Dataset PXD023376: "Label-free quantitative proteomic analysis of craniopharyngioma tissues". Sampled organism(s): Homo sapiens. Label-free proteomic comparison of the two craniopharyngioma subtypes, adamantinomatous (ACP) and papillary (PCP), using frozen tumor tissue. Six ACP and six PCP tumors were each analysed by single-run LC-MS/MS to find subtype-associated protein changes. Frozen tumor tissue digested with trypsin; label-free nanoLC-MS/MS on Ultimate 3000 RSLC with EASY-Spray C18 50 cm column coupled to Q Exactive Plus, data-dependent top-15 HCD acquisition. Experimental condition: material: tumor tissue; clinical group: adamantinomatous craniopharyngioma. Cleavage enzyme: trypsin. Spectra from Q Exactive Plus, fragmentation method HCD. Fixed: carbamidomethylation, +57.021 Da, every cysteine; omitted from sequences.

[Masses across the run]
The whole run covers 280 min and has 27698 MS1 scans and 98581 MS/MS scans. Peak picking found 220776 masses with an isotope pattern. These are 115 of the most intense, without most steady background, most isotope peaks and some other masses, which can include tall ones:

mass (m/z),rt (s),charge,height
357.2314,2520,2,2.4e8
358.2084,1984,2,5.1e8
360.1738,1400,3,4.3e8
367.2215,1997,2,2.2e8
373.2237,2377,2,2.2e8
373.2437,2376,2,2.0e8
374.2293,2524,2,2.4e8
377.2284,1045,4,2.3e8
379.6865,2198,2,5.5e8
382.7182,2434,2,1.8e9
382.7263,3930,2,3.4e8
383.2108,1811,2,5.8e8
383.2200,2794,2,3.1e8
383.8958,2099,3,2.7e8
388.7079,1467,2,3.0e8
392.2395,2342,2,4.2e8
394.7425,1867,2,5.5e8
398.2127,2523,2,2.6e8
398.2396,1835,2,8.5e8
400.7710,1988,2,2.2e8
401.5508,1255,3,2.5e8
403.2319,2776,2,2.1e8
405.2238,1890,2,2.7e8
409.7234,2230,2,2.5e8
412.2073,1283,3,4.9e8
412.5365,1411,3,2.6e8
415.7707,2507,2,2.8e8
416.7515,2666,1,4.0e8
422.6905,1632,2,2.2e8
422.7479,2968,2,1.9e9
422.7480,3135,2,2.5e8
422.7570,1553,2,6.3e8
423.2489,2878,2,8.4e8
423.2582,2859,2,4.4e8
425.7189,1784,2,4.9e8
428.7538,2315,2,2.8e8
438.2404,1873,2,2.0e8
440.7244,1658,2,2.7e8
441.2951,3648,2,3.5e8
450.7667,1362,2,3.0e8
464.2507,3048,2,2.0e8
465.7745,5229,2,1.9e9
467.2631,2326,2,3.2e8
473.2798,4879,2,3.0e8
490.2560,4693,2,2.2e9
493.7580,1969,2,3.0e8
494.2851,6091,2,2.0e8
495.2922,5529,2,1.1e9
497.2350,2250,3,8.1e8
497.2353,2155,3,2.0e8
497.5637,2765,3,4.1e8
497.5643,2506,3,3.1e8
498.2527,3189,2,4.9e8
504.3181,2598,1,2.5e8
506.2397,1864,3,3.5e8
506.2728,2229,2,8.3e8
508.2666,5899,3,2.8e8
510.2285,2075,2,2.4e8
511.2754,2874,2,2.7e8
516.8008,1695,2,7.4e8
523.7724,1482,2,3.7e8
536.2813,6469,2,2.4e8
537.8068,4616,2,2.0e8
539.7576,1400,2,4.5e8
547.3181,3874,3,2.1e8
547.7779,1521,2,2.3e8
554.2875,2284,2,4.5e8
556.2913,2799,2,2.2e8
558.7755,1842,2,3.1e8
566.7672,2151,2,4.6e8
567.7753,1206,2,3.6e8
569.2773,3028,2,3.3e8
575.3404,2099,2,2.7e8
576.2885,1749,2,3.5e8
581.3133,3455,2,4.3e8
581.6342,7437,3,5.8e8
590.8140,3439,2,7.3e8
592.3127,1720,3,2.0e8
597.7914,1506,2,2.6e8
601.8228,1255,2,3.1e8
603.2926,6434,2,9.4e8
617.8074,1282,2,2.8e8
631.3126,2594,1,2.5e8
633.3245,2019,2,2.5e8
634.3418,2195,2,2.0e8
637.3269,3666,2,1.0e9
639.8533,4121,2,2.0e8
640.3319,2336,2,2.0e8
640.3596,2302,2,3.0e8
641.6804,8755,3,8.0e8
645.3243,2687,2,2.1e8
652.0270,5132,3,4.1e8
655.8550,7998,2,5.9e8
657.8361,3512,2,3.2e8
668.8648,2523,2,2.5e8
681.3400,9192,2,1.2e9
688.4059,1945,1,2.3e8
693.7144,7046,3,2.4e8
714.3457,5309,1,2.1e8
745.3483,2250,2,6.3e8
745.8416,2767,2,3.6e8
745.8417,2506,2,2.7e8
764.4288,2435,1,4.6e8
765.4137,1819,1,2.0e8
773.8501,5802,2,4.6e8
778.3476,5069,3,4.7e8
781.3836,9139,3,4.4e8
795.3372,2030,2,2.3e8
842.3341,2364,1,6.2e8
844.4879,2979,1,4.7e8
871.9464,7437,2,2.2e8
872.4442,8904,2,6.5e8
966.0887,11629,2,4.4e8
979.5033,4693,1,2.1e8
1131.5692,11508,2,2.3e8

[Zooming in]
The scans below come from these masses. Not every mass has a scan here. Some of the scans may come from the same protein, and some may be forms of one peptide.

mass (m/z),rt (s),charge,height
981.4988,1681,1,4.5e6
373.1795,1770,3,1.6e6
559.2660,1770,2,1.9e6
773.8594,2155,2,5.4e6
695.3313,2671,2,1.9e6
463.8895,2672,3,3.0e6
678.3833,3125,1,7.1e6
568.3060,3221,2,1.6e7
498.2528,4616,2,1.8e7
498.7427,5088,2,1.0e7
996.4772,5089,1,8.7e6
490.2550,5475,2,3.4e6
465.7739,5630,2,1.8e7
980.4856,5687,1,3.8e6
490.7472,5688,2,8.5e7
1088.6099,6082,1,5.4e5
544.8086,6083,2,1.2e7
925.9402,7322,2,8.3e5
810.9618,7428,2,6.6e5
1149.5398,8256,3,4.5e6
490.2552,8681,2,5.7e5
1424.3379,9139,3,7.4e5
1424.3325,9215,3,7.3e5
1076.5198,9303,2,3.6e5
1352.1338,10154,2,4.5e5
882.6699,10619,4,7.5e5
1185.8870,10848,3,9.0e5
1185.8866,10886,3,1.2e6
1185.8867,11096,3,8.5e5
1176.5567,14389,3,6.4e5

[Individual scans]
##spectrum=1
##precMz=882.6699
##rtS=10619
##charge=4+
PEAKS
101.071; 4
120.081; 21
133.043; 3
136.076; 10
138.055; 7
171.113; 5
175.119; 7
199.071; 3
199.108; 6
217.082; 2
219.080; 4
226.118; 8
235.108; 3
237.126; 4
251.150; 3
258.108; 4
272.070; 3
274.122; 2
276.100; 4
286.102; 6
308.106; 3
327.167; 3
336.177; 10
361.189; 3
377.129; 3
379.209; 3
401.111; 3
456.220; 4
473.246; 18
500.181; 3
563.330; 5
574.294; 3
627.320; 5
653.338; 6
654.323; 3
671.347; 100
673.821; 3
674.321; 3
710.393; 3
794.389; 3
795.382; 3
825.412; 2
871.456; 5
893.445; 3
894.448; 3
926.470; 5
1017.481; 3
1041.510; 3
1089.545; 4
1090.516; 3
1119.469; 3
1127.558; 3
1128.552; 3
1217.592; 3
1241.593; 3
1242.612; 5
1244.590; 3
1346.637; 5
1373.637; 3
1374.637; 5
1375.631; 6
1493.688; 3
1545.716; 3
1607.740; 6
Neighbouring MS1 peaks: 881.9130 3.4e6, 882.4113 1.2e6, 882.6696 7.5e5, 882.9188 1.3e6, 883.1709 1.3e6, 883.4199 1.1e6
Fragment matches:
- Q immonium, 101.07
- F immonium, 120.08
- C(cam) immonium, 133.04
- Y immonium, 136.08
- int PT-CO, 171.11
- y(1), 175.12
- int DT-H2O, 199.07
- int PT, 199.11
- int DT, 217.08
- int PQ, 226.12
- int FS, 235.11
- y(4)++, 237.13
- b(2), 251.15
- int QE, 258.11
- int LC, 274.12
- int CF, 308.11
- int PQT, 327.17
- y(6)++, 336.18
- b(3), 379.21
- y(4)-NH3, 456.22
- y(4), 473.25
- b(5), 563.33
- y(5), 574.29
- y(6)-H2O, 653.34
- y(6)-NH3, 654.32
- y(6), 671.35
- b(11)++, 673.82
- b(11)++ isotope, 674.32
- b(6), 710.39
- y(8), 871.46
- b(8), 926.47
- b(9), 1089.55
- b(10), 1217.59
- b(11), 1346.64
- b(13), 1607.74
ID: LHQLAFDTYQEFNPQTSLCFSESIPTPSNR [confident]
From: a variant or close relative of Somatotropin (GH1, P01241)

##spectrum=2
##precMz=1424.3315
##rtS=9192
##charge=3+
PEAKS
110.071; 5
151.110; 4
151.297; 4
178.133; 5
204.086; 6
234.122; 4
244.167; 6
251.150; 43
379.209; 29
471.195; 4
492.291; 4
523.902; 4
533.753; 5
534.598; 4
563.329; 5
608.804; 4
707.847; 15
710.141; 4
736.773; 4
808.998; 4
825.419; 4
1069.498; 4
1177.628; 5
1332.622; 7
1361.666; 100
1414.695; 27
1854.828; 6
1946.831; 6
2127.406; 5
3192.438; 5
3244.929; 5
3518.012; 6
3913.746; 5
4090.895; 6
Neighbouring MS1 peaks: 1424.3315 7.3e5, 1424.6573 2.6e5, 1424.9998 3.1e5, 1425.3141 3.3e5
Against scan 1, the neutral mass is about 743.32 Da heavier. The peaks in common include that scan's b(2), b(3) and b(5). Shifted by that mass, divided by the ion's charge: that scan's y(6) to 1414.70 (y(12) here), y(6)++ to 707.85 (y(12)++ here).
Fragment matches:
- H immonium, 110.07
- b(2), 251.15
- b(3), 379.21
- b(4), 492.29
- b(5), 563.33
- y(10)++, 608.80
- y(12)++, 707.85
- b(7), 825.42
- y(18)++, 1069.50
- y(23)++, 1332.62
- y(12), 1414.70
- y(31)++, 1854.83
ID: LHQLAFDTYQEFNPQTSLCFSESIPTPSNREETQQK [fairly confident]
From: a variant or close relative of Somatotropin (GH1, P01241)

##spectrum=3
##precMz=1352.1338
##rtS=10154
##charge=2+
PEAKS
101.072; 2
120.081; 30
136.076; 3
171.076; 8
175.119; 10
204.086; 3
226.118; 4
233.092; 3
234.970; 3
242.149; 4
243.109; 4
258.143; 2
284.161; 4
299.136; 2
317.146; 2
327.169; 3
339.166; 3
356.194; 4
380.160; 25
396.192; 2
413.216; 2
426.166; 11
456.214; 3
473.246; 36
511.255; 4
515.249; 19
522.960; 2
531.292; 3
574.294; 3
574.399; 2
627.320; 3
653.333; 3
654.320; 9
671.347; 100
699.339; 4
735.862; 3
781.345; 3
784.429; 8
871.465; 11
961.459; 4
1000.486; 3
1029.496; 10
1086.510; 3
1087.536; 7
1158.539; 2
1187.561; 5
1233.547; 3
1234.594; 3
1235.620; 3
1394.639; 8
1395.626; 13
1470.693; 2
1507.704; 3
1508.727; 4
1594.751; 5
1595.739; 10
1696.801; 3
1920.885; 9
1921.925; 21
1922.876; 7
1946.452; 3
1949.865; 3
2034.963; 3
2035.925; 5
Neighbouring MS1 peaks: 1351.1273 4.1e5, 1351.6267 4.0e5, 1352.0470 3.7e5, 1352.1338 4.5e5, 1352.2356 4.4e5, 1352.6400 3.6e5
Relative to scan 1, the neutral mass is about 824.40 Da lighter. The peaks in common include that scan's y(1), y(4), y(5), y(6) and y(8).
Fragment matches:
- Q immonium, 101.07
- F immonium, 120.08
- Y immonium, 136.08
- y(1), 175.12
- int PQ, 226.12
- int PSN, 299.14
- int QTS, 317.15
- y(4)-NH3, 456.21
- y(4), 473.25
- y(5), 574.29
- y(6)-H2O, 653.33
- y(6)-NH3, 654.32
- y(6), 671.35
- y(7), 784.43
- y(8), 871.47
- y(10), 1087.54
- y(11), 1234.59
- y(12), 1394.64
- y(13), 1507.70
- y(14), 1594.75
- y(17), 1920.89
- y(18), 2034.96
ID: TYQEFNPQTSLCFSESIPTPSNR [fairly confident]
From: a variant or close relative of Somatotropin (GH1, P01241)

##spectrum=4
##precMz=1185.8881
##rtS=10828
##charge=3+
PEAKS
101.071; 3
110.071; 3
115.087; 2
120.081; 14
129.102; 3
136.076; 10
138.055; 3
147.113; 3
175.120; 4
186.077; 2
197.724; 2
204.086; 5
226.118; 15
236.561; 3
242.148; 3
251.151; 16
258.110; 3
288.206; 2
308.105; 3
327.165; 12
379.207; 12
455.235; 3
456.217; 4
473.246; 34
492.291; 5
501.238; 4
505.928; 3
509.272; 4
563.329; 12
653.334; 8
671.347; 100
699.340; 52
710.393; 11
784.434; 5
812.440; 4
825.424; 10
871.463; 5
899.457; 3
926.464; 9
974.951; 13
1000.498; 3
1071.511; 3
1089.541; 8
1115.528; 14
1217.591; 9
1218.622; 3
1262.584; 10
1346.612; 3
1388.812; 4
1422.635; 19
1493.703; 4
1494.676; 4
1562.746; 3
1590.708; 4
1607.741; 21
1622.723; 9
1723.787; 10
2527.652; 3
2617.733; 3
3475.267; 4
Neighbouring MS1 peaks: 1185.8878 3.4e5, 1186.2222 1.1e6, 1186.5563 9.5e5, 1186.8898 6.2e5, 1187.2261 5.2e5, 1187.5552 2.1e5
Compared with scan 1, the neutral mass is about 27.99 Da heavier. Recurring here: that scan's b(9), b(10), b(11), b(13), y(1), y(4), y(6) and y(8).
Fragment matches:
- Q immonium, 101.07
- H immonium, 110.07
- F immonium, 120.08
- Y immonium, 136.08
- y(1), 175.12
- int PQ, 226.12
- int QL, 242.15
- b(2), 251.15
- int CF, 308.11
- int PQT, 327.17
- b(3), 379.21
- y(4)-H2O, 455.24
- y(4)-NH3, 456.22
- y(4), 473.25
- b(4), 492.29
- b(5), 563.33
- y(6)-H2O, 653.33
- y(6), 671.35
- b(6), 710.39
- y(7), 784.43
- b(7), 825.42
- y(8), 871.46
- b(8), 926.46
- y(17)++, 974.95
- y(9), 1000.50
- b(9)-H2O, 1071.51
- b(9), 1089.54
- y(10), 1115.53
- b(10), 1217.59
- y(11), 1262.58
- b(11), 1346.61
- y(12), 1422.64
- b(12), 1493.70
- b(27)++, 1590.71
- b(13), 1607.74
- y(14), 1622.72
- y(15), 1723.79
ID: LHQLAFDTYQEFNPQTSLCFS[Formyl]ESIPTPSNR [fairly confident]
From: a variant or close relative of Somatotropin (GH1, P01241)

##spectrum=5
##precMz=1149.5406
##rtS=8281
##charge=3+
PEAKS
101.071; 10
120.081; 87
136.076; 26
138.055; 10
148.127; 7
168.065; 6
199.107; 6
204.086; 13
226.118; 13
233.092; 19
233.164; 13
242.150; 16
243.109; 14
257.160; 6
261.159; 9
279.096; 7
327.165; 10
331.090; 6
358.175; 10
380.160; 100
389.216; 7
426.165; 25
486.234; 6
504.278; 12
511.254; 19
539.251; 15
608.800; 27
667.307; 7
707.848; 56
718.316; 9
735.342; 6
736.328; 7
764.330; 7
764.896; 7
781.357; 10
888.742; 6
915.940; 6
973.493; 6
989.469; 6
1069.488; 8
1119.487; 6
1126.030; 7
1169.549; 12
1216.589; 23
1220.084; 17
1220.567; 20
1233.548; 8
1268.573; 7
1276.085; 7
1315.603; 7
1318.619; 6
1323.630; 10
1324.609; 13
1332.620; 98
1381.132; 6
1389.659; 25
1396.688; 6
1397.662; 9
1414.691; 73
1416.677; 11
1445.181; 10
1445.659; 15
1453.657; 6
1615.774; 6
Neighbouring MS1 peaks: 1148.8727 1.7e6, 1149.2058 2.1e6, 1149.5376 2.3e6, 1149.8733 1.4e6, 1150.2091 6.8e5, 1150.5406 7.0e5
Relative to scan 2, the neutral mass is about 824.37 Da lighter. Recurring here: that scan's y(10)++, y(12), y(12)++, y(18)++ and y(23)++.
Fragment matches:
- Q immonium, 101.07
- F immonium, 120.08
- Y immonium, 136.08
- int PT, 199.11
- int PQ, 226.12
- y(2)-H2O, 257.16
- int PQT, 327.17
- y(4), 504.28
- y(10)++, 608.80
- y(12)++, 707.85
- y(16)++, 915.94
- y(17)++, 989.47
- y(18)++, 1069.49
- y(19)++, 1126.03
- y(20)++, 1169.55
- y(10), 1216.59
- y(21)++, 1220.08
- y(23)-H2O++, 1323.63
- y(23)++, 1332.62
- y(24)-NH3++, 1381.13
- y(24)++, 1389.66
- y(12)-H2O, 1396.69
- y(12)-NH3, 1397.66
- y(12), 1414.69
ID: TYQEFNPQTSLCFSESIPTPSNREETQQK [fairly confident]
From: a variant or close relative of Somatotropin (GH1, P01241)

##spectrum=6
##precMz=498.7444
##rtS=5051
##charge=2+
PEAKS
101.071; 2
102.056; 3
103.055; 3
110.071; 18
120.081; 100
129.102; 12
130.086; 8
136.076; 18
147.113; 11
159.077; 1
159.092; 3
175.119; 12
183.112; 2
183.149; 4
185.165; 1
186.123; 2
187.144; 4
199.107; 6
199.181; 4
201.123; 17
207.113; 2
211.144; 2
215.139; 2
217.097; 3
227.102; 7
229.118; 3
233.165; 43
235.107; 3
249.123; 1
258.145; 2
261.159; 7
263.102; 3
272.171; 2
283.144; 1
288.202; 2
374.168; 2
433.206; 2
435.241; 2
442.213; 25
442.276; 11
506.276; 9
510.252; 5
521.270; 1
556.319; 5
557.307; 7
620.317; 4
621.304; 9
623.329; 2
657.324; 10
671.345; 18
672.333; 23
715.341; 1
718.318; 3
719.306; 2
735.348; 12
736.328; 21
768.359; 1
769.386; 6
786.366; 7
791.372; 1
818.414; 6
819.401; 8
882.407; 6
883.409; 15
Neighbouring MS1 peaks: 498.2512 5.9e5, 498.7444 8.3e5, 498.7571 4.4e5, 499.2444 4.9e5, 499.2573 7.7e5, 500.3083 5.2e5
Fragment matches:
- F immonium, 120.08
- y(1), 175.12
- a(2), 233.17
- int FD-CO, 235.11
- b(2), 261.16
- int FD, 263.10
- y(2), 288.20
- y(3), 435.24
- y(4)-CH4SO, 442.28
- y(4), 506.28
- y(5)-CH4SO, 557.31
- y(5), 621.30
- y(6)-CH4SO, 672.33
- y(6)-H2O, 718.32
- y(6)-NH3, 719.31
- y(6), 736.33
- y(7)-CH4SO, 819.40
- y(7), 883.41
ID: LFDN[Deamidated]AM[Oxidation]LR [confident]
From: Somatotropin (GH1, P01241) (or a close relative)

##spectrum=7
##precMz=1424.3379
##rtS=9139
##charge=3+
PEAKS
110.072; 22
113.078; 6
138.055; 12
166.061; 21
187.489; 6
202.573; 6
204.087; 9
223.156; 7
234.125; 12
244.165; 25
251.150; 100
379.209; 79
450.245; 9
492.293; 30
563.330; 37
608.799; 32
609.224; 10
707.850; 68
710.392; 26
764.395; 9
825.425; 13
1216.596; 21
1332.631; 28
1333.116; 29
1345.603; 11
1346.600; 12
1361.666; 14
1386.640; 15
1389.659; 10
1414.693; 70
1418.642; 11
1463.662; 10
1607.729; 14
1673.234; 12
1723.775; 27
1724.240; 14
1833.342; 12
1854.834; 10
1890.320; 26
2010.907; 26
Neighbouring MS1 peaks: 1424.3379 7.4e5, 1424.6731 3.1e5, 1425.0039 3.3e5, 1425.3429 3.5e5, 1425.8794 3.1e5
The same precursor as scan 2. Recurring here: scan 2's b(4), b(5), b(7), y(10)++, y(12), y(12)++, y(23)++ and y(31)++.
Fragment matches:
- H immonium, 110.07
- a(2), 223.16
- b(2), 251.15
- b(3), 379.21
- int HQLA, 450.25
- b(4), 492.29
- b(5), 563.33
- y(10)++, 608.80
- y(12)++, 707.85
- b(6), 710.39
- y(13)++, 764.40
- b(7), 825.43
- y(10), 1216.60
- y(23)++, 1332.63
- y(35)+++, 1386.64
- y(24)++, 1389.66
- y(12), 1414.69
- y(31)++, 1854.83
ID: LHQLAFDTYQEFNPQTSLCFSESIPTPSNREETQQK [fairly confident]
From: a variant or close relative of Somatotropin (GH1, P01241)

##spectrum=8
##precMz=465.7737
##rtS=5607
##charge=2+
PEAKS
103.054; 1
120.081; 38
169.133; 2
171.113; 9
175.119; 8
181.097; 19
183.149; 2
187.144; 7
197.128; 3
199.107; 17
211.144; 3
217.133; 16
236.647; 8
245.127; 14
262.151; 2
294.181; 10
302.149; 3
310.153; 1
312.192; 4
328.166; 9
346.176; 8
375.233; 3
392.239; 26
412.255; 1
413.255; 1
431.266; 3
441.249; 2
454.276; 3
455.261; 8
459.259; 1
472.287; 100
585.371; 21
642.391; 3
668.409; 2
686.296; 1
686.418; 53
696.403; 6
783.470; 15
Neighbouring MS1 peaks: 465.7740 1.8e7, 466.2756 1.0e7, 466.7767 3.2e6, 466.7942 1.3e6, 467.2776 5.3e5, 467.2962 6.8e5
Fragment matches:
- F immonium, 120.08
- int PT-CO, 171.11
- y(1), 175.12
- int PT-H2O, 181.10
- int IP-CO, 183.15
- int PT, 199.11
- int IP, 211.14
- a(2), 217.13
- y(4)++, 236.65
- b(2), 245.13
- y(2), 262.15
- int PTI-H2O, 294.18
- int PTI, 312.19
- b(3)-H2O, 328.17
- b(3), 346.18
- y(3), 375.23
- y(7)++, 392.24
- a(4), 431.27
- b(4)-H2O, 441.25
- y(4)-H2O, 454.28
- y(4)-NH3, 455.26
- b(4), 459.26
- y(4), 472.29
- y(5), 585.37
- y(6)-H2O, 668.41
- y(6), 686.42
- y(7), 783.47
ID: FPTIPLSR [confident]
From: Somatotropin (GH1, P01241) (or a close relative)

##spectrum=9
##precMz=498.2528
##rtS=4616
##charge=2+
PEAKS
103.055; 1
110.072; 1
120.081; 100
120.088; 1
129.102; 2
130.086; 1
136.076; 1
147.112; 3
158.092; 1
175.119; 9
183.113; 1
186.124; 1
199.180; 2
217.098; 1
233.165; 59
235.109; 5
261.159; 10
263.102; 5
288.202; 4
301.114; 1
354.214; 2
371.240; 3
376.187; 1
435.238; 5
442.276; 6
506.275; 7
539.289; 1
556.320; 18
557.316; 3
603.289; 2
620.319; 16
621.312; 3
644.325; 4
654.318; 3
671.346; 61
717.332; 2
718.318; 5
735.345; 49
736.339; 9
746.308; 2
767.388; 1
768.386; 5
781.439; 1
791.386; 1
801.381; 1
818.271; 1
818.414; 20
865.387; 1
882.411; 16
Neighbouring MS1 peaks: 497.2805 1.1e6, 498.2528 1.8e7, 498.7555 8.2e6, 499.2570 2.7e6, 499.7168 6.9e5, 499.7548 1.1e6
Compared with scan 6, the neutral mass is about 0.98 Da lighter. The peaks in common include scan 6's b(2), y(1), y(2), y(3) and y(4). Shifted by that mass: scan 6's y(5) to 620.32, y(6) to 735.35, y(7) to 882.41.
Fragment matches:
- F immonium, 120.08
- y(1)-NH3, 158.09
- y(1), 175.12
- a(2), 233.17
- int FD-CO, 235.11
- b(2), 261.16
- int FD, 263.10
- y(2), 288.20
- int DNA, 301.11
- y(3)-CH4SO, 371.24
- b(3), 376.19
- y(3), 435.24
- y(4)-CH4SO, 442.28
- y(4), 506.28
- y(5)-CH4SO, 556.32
- y(5)-NH3, 603.29
- y(5), 620.32
- y(6)-CH4SO, 671.35
- y(6)-H2O, 717.33
- y(6)-NH3, 718.32
- y(6), 735.35
- y(7)-CH4SO, 818.41
- y(7)-NH3, 865.39
- y(7), 882.41
ID: LFDNAM[Oxidation]LR [confident]
From: Somatotropin (GH1, P01241) (or a close relative)

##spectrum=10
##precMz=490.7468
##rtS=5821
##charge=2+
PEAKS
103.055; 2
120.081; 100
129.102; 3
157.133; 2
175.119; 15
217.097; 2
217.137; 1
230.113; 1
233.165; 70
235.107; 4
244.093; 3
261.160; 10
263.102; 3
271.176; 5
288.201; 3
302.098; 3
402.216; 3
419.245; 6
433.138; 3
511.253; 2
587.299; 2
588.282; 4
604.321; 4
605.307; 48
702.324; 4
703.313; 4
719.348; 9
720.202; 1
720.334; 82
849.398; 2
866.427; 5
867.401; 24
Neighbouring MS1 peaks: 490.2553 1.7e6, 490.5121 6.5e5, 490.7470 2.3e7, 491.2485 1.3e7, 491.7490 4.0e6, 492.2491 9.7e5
Compared with scan 6, this peptide measures about 16.00 Da lighter. The peaks in common include that scan's b(2), y(1) and y(2). Moved by the same mass: scan 6's y(3) to 419.25, y(5) to 605.31, y(6) to 720.33, y(7) to 867.40.
Fragment matches:
- F immonium, 120.08
- y(1), 175.12
- a(2), 233.17
- int FD-CO, 235.11
- b(2), 261.16
- int FD, 263.10
- y(2)-NH3, 271.18
- y(2), 288.20
- int DN[Deamidated]A, 302.10
- y(3)-NH3, 402.22
- y(3), 419.25
- int DN[Deamidated]AM, 433.14
- y(5)-NH3, 588.28
- y(5), 605.31
- y(6)-H2O, 702.32
- y(6)-NH3, 703.31
- y(6), 720.33
- y(7)-H2O, 849.40
- y(7), 867.40
ID: LFDN[Deamidated]AMLR [fairly confident]
From: Somatotropin (GH1, P01241) (or a close relative)

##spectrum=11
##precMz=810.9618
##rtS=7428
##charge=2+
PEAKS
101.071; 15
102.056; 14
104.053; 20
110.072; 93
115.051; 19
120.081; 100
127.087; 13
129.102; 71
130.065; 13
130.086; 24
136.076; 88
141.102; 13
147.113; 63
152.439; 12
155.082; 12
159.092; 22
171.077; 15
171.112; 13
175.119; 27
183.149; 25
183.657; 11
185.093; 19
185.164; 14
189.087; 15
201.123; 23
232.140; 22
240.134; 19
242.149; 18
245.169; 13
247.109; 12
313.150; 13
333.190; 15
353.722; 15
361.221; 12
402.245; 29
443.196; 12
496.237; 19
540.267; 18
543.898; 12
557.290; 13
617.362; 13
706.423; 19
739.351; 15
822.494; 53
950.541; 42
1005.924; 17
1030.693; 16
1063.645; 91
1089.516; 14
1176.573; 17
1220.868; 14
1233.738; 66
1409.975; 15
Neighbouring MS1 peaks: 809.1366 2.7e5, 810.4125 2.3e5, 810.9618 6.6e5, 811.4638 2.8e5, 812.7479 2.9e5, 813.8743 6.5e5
Fragment matches:
- Q immonium, 101.07
- H immonium, 110.07
- b(2)-H2O, 171.08
- y(1), 175.12
- b(2), 189.09
- y(2), 232.14
- y(4), 402.25
- y(8), 822.49
- y(9), 950.54
- y(10), 1063.65
- y(12), 1233.74
ID: TSAQGILQGLHLGLGR [confident]
From: Major facilitator superfamily domain-containing protein 6 (MFSD6, Q6ZSS7)

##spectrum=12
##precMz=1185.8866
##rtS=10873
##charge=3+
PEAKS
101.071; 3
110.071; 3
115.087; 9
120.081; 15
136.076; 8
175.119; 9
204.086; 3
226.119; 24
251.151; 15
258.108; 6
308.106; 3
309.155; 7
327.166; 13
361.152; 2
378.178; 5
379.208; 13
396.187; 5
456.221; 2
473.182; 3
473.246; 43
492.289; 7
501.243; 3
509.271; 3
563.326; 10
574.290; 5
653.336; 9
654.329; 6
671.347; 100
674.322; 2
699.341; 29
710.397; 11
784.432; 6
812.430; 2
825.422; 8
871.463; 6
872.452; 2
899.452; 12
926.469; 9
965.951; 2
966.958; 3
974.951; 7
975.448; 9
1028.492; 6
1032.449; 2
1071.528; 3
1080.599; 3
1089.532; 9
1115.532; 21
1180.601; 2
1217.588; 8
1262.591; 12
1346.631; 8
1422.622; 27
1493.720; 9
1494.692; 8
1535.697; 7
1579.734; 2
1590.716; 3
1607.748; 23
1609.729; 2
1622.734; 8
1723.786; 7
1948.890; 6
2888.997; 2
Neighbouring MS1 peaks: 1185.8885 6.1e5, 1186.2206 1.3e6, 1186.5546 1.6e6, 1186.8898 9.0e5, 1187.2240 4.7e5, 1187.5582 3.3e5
Same precursor as scan 4. A modification may sit on another residue here, which would move the fragments between the two sites. Shared peaks include that scan's y(6), y(7), y(10), y(11), y(12), y(14), y(15) and y(17)++.
Fragment matches:
- Q immonium, 101.07
- H immonium, 110.07
- F immonium, 120.08
- Y immonium, 136.08
- y(1), 175.12
- int PQ, 226.12
- b(2), 251.15
- int QE, 258.11
- int CF, 308.11
- y(6)-H2O++, 327.17
- int SLC, 361.15
- b(3), 379.21
- y(4)-NH3, 456.22
- y(4), 473.25
- b(4), 492.29
- b(5), 563.33
- y(5), 574.29
- y(6)-H2O, 653.34
- y(6)-NH3, 654.33
- y(6), 671.35
- b(6), 710.40
- y(7), 784.43
- b(7), 825.42
- y(8), 899.45
- b(8), 926.47
- y(17)-H2O++, 965.95
- y(17)++, 974.95
- y(17)++ isotope, 975.45
- y(9), 1028.49
- b(9)-H2O, 1071.53
- b(9), 1089.53
- y(10), 1115.53
- b(10), 1217.59
- y(11), 1262.59
- b(11), 1346.63
- y(12), 1422.62
- b(12), 1493.72
- y(13), 1535.70
- b(27)++, 1590.72
- b(13), 1607.75
- y(14), 1622.73
- y(15), 1723.79
- y(17), 1948.89
ID: LHQLAFDTYQEFNPQTSLCFSES[Formyl]IPTPSNR [fairly confident]
From: a variant or close relative of Somatotropin (GH1, P01241)

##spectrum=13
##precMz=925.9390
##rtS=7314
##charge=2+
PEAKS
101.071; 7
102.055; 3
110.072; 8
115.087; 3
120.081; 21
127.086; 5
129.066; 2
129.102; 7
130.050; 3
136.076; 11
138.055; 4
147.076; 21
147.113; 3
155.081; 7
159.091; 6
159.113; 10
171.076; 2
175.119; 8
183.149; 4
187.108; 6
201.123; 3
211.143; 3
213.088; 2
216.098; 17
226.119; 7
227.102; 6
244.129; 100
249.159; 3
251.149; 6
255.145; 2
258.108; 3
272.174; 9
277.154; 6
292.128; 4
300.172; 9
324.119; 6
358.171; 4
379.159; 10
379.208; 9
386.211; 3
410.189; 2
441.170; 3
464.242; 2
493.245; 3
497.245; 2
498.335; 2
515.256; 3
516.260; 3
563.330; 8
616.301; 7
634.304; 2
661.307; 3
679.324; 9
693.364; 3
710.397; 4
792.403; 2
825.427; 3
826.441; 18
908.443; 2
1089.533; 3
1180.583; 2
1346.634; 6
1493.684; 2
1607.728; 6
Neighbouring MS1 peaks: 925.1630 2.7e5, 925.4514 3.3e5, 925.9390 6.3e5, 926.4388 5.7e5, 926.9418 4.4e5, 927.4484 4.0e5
Against scan 1, the neutral mass is about 1676.79 Da lighter. Recurring here: that scan's b(2), b(3), b(5), b(6), b(9) and b(11).
Fragment matches:
- Q immonium, 101.07
- E immonium, 102.06
- H immonium, 110.07
- F immonium, 120.08
- y(1)-H2O, 129.07
- y(1)-NH3, 130.05
- Y immonium, 136.08
- y(1), 147.08
- y(2)-H2O, 226.12
- y(2)-NH3, 227.10
- y(2), 244.13
- b(2), 251.15
- int QE, 258.11
- int YQ, 292.13
- y(3), 358.17
- b(3), 379.21
- b(5), 563.33
- b(6)-NH3, 693.36
- b(6), 710.40
- b(7), 825.43
- b(9), 1089.53
- b(11), 1346.63
ID: LHQLAFDTYQEFNPQ [confident]
From: a variant or close relative of Somatotropin (GH1, P01241)

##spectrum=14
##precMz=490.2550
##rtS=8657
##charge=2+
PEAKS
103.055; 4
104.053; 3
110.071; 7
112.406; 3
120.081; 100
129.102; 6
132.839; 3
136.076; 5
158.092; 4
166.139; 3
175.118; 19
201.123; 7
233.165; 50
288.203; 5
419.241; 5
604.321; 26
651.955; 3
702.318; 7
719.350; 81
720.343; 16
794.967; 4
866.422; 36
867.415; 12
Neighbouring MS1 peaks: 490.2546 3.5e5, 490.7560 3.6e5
Against scan 10, the neutral mass is about 0.98 Da lighter. Recurring here: that scan's y(1), y(2) and y(3). Shifted by that mass: that scan's y(5) to 604.32, y(6) to 719.35, y(7) to 866.42.
Fragment matches:
- M immonium, 104.05
- F immonium, 120.08
- y(1)-NH3, 158.09
- y(1), 175.12
- a(2), 233.17
- y(2), 288.20
- y(3), 419.24
- y(5), 604.32
- y(6)-NH3, 702.32
- y(6), 719.35
- y(7), 866.42
ID: LFDNAMLR [confident]
From: Somatotropin (GH1, P01241) (or a close relative)

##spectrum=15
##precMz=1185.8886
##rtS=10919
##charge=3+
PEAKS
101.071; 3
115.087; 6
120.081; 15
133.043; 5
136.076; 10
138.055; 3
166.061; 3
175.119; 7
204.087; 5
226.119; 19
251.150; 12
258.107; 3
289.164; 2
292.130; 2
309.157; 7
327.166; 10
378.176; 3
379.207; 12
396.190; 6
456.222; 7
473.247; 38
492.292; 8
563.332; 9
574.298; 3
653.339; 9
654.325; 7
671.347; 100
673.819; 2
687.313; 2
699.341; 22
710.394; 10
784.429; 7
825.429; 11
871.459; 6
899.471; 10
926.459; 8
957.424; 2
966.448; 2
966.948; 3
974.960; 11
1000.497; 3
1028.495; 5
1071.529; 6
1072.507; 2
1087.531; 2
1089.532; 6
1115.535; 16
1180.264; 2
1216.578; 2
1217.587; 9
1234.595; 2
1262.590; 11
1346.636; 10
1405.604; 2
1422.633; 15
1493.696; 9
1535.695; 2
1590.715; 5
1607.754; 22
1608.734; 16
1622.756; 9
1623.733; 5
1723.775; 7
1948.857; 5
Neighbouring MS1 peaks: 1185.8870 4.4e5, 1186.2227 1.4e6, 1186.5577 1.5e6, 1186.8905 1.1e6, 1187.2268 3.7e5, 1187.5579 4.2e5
Same precursor as scan 4, but 2 min later. Recurring here: scan 4's y(8), y(9), y(10), y(11), y(12), y(14), y(15) and y(17)++.
Fragment matches:
- Q immonium, 101.07
- F immonium, 120.08
- C(cam) immonium, 133.04
- Y immonium, 136.08
- y(1), 175.12
- int PQ, 226.12
- b(2), 251.15
- int QE, 258.11
- y(2), 289.16
- int YQ, 292.13
- y(6)-H2O++, 327.17
- b(3), 379.21
- y(4)-NH3, 456.22
- y(4), 473.25
- b(4), 492.29
- b(5), 563.33
- y(5), 574.30
- y(6)-H2O, 653.34
- y(6)-NH3, 654.33
- y(6), 671.35
- b(11)++, 673.82
- int PQTSLC, 687.31
- b(6), 710.39
- y(7), 784.43
- b(7), 825.43
- y(8), 871.46
- b(8), 926.46
- y(17)-NH3++, 966.45
- y(17)-NH3++ isotope, 966.95
- y(17)++, 974.96
- y(9), 1000.50
- b(9)-H2O, 1071.53
- b(9)-NH3, 1072.51
- b(9), 1089.53
- y(10), 1115.54
- b(10), 1217.59
- y(11), 1262.59
- b(11), 1346.64
- y(12)-NH3, 1405.60
- y(12), 1422.63
- b(12), 1493.70
- y(13), 1535.70
- b(27)++, 1590.72
- b(13), 1607.75
- y(14), 1622.76
- y(15), 1723.78
ID: LHQLAFDTYQEFNPQTSLCFS[Formyl]ESIPTPSNR [tentative]; or LHQLAFDTYQEFNPQTSLCFSES[Formyl]IPTPSNR [doubtful]
Positional isomers that this scan does not fully resolve.
From: a variant or close relative of Somatotropin (GH1, P01241)

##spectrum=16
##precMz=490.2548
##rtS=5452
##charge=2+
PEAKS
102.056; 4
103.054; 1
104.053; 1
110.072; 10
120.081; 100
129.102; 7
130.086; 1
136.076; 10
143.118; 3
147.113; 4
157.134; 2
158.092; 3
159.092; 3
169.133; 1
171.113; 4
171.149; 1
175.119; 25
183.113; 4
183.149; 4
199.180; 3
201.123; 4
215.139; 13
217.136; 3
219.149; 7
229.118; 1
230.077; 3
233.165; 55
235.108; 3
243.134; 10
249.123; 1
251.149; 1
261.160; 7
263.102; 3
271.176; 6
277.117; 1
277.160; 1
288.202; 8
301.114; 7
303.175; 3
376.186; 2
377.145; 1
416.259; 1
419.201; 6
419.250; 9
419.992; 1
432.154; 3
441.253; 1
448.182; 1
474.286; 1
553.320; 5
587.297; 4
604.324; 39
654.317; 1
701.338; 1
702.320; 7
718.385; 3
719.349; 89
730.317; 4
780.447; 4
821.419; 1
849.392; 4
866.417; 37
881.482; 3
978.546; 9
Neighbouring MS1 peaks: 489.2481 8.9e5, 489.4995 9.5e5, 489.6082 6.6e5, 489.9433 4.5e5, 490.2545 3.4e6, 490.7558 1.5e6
The same precursor as scan 14, but 53 min earlier. Shared peaks include scan 14's y(1), y(2), y(5), y(6) and y(7).
Fragment matches:
- M immonium, 104.05
- F immonium, 120.08
- y(1)-NH3, 158.09
- y(1), 175.12
- int DN, 230.08
- a(2), 233.17
- int FD-CO, 235.11
- b(2), 261.16
- int FD, 263.10
- y(2)-NH3, 271.18
- y(2), 288.20
- int DNA, 301.11
- b(3), 376.19
- int FDN, 377.15
- int DNAM, 432.15
- int FDNA, 448.18
- y(5)-NH3, 587.30
- y(5), 604.32
- y(6)-H2O, 701.34
- y(6)-NH3, 702.32
- y(6), 719.35
- y(7)-NH3, 849.39
- y(7), 866.42
ID: LFDNAMLR [confident]
From: Somatotropin (GH1, P01241) (or a close relative)

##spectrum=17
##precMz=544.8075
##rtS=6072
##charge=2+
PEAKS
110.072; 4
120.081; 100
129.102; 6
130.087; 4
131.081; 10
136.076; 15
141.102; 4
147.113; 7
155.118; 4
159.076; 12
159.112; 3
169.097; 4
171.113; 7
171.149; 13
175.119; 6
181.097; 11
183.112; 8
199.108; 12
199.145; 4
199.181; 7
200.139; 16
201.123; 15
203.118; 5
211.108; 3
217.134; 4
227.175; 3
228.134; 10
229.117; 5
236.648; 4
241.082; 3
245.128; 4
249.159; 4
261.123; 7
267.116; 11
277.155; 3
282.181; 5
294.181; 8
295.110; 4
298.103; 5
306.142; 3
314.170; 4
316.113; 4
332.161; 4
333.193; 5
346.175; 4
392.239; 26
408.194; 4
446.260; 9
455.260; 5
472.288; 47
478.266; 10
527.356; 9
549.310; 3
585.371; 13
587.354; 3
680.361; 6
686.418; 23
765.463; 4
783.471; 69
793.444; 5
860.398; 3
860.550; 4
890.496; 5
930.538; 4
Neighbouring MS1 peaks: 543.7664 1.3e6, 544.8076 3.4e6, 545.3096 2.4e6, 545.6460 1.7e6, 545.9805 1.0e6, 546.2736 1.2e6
Against scan 8, this peptide measures about 158.07 Da heavier. The peaks in common include scan 8's y(1), y(4), y(5), y(6), y(7) and y(7)++.
Fragment matches:
- F immonium, 120.08
- a(2), 131.08
- b(2), 159.08
- int PT-CO, 171.11
- y(1), 175.12
- int PT-H2O, 181.10
- int LS-H2O, 183.11
- int PT, 199.11
- int LS, 201.12
- int FP-CO, 217.13
- int FP, 245.13
- b(3), 306.14
- int FPT, 346.18
- y(7)++, 392.24
- y(4)-NH3, 455.26
- y(4), 472.29
- y(5), 585.37
- y(6), 686.42
- y(7)-H2O, 765.46
- y(7), 783.47
- y(8), 930.54
ID: SAFPTIPLSR [confident]
From: Somatotropin (GH1, P01241) (or a close relative)

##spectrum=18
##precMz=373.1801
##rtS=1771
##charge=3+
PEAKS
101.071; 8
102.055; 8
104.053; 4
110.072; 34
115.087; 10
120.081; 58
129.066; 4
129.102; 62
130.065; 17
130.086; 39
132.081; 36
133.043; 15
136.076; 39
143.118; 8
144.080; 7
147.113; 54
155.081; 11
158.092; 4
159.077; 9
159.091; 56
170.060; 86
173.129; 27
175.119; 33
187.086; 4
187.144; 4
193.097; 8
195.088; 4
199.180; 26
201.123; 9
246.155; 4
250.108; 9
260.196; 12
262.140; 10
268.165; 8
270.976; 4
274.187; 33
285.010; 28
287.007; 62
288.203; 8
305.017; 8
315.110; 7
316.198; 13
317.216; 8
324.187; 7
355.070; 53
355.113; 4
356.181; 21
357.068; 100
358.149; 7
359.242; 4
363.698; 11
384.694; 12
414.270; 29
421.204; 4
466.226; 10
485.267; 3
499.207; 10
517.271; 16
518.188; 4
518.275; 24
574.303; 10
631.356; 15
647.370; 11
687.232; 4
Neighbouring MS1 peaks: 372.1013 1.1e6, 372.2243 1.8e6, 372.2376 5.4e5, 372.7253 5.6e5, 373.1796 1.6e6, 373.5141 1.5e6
Fragment matches:
- H immonium, 110.07
- y(1)-H2O, 129.10
- y(1)-NH3, 130.09
- C(cam) immonium, 133.04
- Y immonium, 136.08
- y(1), 147.11
- W immonium, 159.09
- y(2), 260.20
- int PGL, 268.17
- int CPG, 315.11
- y(3), 317.22
- y(6)++, 356.18
- int YGH, 358.15
- y(7)++, 384.69
- y(4), 414.27
- y(8)++, 466.23
- y(5), 574.30
ID: WYGHCPGLK [confident]
From: Pyruvate dehydrogenase E1 component subunit beta, mitochondrial (PDHB, P11177)

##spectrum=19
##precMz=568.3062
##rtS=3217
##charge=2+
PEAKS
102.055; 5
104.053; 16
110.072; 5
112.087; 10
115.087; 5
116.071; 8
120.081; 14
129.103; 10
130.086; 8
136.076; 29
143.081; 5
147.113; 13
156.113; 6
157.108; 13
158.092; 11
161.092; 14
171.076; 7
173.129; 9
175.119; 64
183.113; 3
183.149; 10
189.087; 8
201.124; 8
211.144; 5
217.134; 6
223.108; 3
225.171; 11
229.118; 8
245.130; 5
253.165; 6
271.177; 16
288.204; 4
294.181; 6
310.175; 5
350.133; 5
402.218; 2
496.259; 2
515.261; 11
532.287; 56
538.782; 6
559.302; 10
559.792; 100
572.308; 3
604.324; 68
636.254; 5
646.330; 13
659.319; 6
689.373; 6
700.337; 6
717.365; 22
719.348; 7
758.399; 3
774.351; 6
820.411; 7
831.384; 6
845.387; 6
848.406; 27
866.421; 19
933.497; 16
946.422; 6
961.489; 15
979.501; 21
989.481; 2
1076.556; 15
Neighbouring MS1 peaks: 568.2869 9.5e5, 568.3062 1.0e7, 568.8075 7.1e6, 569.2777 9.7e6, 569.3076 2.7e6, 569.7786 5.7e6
Relative to scan 14, the neutral mass is about 156.10 Da heavier. Recurring here: scan 14's y(1), y(2), y(5), y(6) and y(7).
Fragment matches:
- M immonium, 104.05
- R-NH3 immonium, 112.09
- F immonium, 120.08
- y(1)-H2O, 157.11
- y(1)-NH3, 158.09
- y(1), 175.12
- int ML, 245.13
- b(2)-NH3, 253.17
- y(2)-NH3, 271.18
- y(2), 288.20
- y(3)-NH3, 402.22
- b(4)-NH3, 515.26
- b(4), 532.29
- precursor-H2O++, 559.30
- precursor-NH3++, 559.79
- y(5), 604.32
- b(5), 646.33
- a(6), 689.37
- b(6)-NH3, 700.34
- b(6), 717.37
- y(6), 719.35
- a(7), 820.41
- b(7)-NH3, 831.38
- b(7), 848.41
- y(7), 866.42
- a(8), 933.50
- b(8), 961.49
- y(8), 979.50
ID: RLFDNAMLR [confident]
From: Somatotropin (GH1, P01241) (or a close relative)

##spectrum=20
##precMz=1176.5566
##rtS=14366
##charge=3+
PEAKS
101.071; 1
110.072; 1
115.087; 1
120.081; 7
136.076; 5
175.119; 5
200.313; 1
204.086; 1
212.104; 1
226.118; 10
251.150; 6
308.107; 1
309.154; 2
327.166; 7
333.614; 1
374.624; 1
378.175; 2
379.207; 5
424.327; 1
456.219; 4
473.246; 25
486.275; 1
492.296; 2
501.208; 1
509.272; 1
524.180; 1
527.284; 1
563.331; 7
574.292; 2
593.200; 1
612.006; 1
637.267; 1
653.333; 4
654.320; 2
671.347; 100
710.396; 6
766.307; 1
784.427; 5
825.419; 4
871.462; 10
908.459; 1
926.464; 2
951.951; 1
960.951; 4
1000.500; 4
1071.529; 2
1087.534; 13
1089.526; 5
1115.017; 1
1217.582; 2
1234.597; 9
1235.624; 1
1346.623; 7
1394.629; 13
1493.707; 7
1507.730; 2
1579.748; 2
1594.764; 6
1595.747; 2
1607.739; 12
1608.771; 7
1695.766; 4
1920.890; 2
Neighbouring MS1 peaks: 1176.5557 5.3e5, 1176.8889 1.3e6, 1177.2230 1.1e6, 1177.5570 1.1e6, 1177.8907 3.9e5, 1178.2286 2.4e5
The same neutral mass as scan 1, in a different charge state, but 62 min later. Shared peaks include that scan's b(10), b(11), b(13), y(1), y(4), y(5), y(6) and y(8).
Fragment matches:
- Q immonium, 101.07
- H immonium, 110.07
- F immonium, 120.08
- Y immonium, 136.08
- y(1), 175.12
- int NP, 212.10
- int PQ, 226.12
- b(2), 251.15
- int CF, 308.11
- y(6)-H2O++, 327.17
- b(3), 379.21
- y(4)-NH3, 456.22
- y(4), 473.25
- b(4), 492.30
- int CFSE, 524.18
- int PQTSL, 527.28
- b(5), 563.33
- y(5), 574.29
- y(6)-H2O, 653.33
- y(6)-NH3, 654.32
- y(6), 671.35
- b(6), 710.40
- y(7), 784.43
- b(7), 825.42
- y(8), 871.46
- b(8)-H2O, 908.46
- b(8), 926.46
- y(17)-H2O++, 951.95
- y(17)++, 960.95
- y(9), 1000.50
- b(9)-H2O, 1071.53
- y(10), 1087.53
- b(9), 1089.53
- b(10), 1217.58
- y(11), 1234.60
- b(11), 1346.62
- y(12), 1394.63
- b(12), 1493.71
- y(13), 1507.73
- a(13), 1579.75
- y(14), 1594.76
- b(13), 1607.74
- y(17), 1920.89
ID: LHQLAFDTYQEFNPQTSLCFSESIPTPSNR [confident]
From: a variant or close relative of Somatotropin (GH1, P01241)

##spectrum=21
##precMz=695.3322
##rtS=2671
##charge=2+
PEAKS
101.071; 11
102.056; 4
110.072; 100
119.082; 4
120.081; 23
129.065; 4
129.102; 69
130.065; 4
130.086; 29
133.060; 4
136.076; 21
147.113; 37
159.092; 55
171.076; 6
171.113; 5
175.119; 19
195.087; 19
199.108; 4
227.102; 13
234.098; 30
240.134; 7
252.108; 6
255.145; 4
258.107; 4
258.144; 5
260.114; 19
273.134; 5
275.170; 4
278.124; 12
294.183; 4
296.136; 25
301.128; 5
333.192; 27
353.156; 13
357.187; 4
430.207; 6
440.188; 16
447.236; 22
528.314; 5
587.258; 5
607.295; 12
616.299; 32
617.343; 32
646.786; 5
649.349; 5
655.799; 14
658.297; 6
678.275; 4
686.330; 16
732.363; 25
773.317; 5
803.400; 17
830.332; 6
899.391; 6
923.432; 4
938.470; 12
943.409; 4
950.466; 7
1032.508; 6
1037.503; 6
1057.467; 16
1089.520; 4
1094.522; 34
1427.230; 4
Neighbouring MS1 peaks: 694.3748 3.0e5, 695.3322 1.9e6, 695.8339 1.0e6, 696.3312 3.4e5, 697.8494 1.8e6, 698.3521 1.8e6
Fragment matches:
- H immonium, 110.07
- F immonium, 120.08
- y(1)-H2O, 129.10
- y(1)-NH3, 130.09
- y(1), 147.11
- W immonium, 159.09
- int GI, 171.11
- int HG, 195.09
- int NW-CO, 273.13
- b(3)-H2O, 278.12
- b(3), 296.14
- int NW, 301.13
- y(2), 333.19
- b(4), 353.16
- y(3)-NH3, 430.21
- b(5), 440.19
- y(3), 447.24
- b(6), 587.26
- y(11)-H2O++, 607.30
- y(11)++, 616.30
- y(5), 617.34
- b(7), 658.30
- precursor-H2O++, 686.33
- y(6), 732.36
- b(8), 773.32
- y(7), 803.40
- b(9), 830.33
- b(10), 943.41
- y(8), 950.47
- y(9), 1037.50
- b(11), 1057.47
- y(10), 1094.52
ID: GTHGSFAN[Deamidated]GINWK [confident]
From: Ficolin-2 (FCN2, Q15485)

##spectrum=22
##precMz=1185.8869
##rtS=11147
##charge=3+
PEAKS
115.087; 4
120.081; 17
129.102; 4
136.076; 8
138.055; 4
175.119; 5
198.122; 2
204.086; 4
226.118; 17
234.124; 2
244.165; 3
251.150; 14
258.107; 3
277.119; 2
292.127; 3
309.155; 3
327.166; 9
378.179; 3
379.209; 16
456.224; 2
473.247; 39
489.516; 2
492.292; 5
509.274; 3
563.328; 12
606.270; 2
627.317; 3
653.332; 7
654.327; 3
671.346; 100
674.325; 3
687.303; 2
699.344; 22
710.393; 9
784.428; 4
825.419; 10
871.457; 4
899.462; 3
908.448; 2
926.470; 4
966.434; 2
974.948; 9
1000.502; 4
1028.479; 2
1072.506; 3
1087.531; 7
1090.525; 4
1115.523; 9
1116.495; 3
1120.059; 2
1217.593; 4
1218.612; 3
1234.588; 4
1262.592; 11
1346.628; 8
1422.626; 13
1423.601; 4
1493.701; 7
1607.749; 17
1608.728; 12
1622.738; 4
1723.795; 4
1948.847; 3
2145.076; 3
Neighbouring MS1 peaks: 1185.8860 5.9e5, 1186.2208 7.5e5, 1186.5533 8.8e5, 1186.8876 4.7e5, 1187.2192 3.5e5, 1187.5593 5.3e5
Same precursor as scan 12, but 5 min later. A modification may sit on another residue here, which would move the fragments between the two sites. Shared peaks include scan 12's y(6), y(7), y(10), y(11), y(12), y(14), y(15) and y(17)++.
Fragment matches:
- F immonium, 120.08
- Y immonium, 136.08
- y(1), 175.12
- int PQ-CO, 198.12
- int PQ, 226.12
- b(2), 251.15
- int QE, 258.11
- int EF, 277.12
- int YQ, 292.13
- y(6)-H2O++, 327.17
- b(3), 379.21
- y(4)-NH3, 456.22
- y(4), 473.25
- b(4), 492.29
- b(5), 563.33
- y(6)-H2O, 653.33
- y(6)-NH3, 654.33
- y(6), 671.35
- b(6), 710.39
- y(7), 784.43
- b(7), 825.42
- y(8), 871.46
- b(8)-H2O, 908.45
- b(8), 926.47
- y(17)-NH3++, 966.43
- y(17)++, 974.95
- y(9), 1000.50
- b(9)-NH3, 1072.51
- y(10), 1115.52
- b(10), 1217.59
- y(11), 1262.59
- b(11), 1346.63
- y(12), 1422.63
- b(12), 1493.70
- b(13), 1607.75
- y(14), 1622.74
- y(15), 1723.80
ID: LHQLAFDTYQEFNPQTSLCFS[Formyl]ESIPTPSNR [fairly confident]
From: a variant or close relative of Somatotropin (GH1, P01241)

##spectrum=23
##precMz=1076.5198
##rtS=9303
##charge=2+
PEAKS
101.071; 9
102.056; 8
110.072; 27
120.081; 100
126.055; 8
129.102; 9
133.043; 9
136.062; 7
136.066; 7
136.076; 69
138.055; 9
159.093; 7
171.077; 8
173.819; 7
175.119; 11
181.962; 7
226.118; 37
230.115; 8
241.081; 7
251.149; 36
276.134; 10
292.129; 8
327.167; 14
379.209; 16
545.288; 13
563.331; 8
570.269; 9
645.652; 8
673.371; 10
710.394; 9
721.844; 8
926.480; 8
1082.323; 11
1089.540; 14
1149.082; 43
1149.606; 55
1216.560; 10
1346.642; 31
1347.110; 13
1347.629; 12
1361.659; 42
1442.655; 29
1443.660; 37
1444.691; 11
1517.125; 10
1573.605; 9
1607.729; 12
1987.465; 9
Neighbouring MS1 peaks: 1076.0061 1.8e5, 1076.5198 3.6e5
Relative to scan 13, this peptide measures about 301.16 Da heavier. Shared peaks include scan 13's b(2), b(3), b(5), b(6), b(9) and b(11). Moved by the same mass: scan 13's y(2) to 545.29 (y(5) here).
Fragment matches:
- Q immonium, 101.07
- E immonium, 102.06
- H immonium, 110.07
- F immonium, 120.08
- Y immonium, 136.08
- int PQ, 226.12
- int QT, 230.12
- b(2), 251.15
- int YQ, 292.13
- int PQT, 327.17
- b(3), 379.21
- y(5), 545.29
- b(5), 563.33
- b(6), 710.39
- b(8), 926.48
- b(9), 1089.54
- b(11), 1346.64
- y(12), 1442.66
- y(12) isotope, 1443.66
- b(13), 1607.73
ID: LHQLAFDTYQEFNPQTSL [fairly confident]
From: a variant or close relative of Somatotropin (GH1, P01241)

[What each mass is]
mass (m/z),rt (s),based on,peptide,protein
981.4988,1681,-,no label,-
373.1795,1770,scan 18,WYGHCPGLK,PDHB
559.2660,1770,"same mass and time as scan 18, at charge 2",WYGHCPGLK,PDHB
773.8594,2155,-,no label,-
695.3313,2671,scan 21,GTHGSFAN[Deamidated]GINWK,FCN2
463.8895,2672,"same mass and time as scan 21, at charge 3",GTHGSFAN[Deamidated]GINWK,FCN2
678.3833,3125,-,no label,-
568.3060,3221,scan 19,RLFDNAMLR,GH1 (or a close relative)
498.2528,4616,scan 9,LFDNAM[Oxidation]LR,GH1 (or a close relative)
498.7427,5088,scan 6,LFDN[Deamidated]AM[Oxidation]LR,GH1 (or a close relative)
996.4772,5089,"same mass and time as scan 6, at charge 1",LFDN[Deamidated]AM[Oxidation]LR,GH1 (or a close relative)
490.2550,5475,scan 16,LFDNAMLR,GH1 (or a close relative)
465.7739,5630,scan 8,FPTIPLSR,GH1 (or a close relative)
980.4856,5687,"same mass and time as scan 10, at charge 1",LFDN[Deamidated]AMLR,GH1 (or a close relative)
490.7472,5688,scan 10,LFDN[Deamidated]AMLR,GH1 (or a close relative)
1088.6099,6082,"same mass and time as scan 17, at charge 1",SAFPTIPLSR,GH1 (or a close relative)
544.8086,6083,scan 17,SAFPTIPLSR,GH1 (or a close relative)
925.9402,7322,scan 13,LHQLAFDTYQEFNPQ,a variant or close relative of GH1
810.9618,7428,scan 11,TSAQGILQGLHLGLGR,MFSD6
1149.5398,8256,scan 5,TYQEFNPQTSLCFSESIPTPSNREETQQK,a variant or close relative of GH1
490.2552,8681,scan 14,LFDNAMLR,GH1 (or a close relative)
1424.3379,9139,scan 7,LHQLAFDTYQEFNPQTSLCFSESIPTPSNREETQQK,a variant or close relative of GH1
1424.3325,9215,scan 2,LHQLAFDTYQEFNPQTSLCFSESIPTPSNREETQQK,a variant or close relative of GH1
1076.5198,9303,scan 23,LHQLAFDTYQEFNPQTSL,a variant or close relative of GH1
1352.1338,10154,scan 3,TYQEFNPQTSLCFSESIPTPSNR,a variant or close relative of GH1
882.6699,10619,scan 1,LHQLAFDTYQEFNPQTSLCFSESIPTPSNR,a variant or close relative of GH1
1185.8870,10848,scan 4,LHQLAFDTYQEFNPQTSLCFS[Formyl]ESIPTPSNR,a variant or close relative of GH1
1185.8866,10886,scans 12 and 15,LHQLAFDTYQEFNPQTSLCFSES[Formyl]IPTPSNR,a variant or close relative of GH1
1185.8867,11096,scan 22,LHQLAFDTYQEFNPQTSLCFS[Formyl]ESIPTPSNR,a variant or close relative of GH1
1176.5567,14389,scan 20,LHQLAFDTYQEFNPQTSLCFSESIPTPSNR,a variant or close relative of GH1

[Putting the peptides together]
- Scans 1, 2, 3, 4, 5, 6, 7, 8, 9, 10, 12, 13, 14, 15, 16, 17, 19, 20, 22 and 23: 10 peptides of Somatotropin (GH1, P01241) or of its close relatives.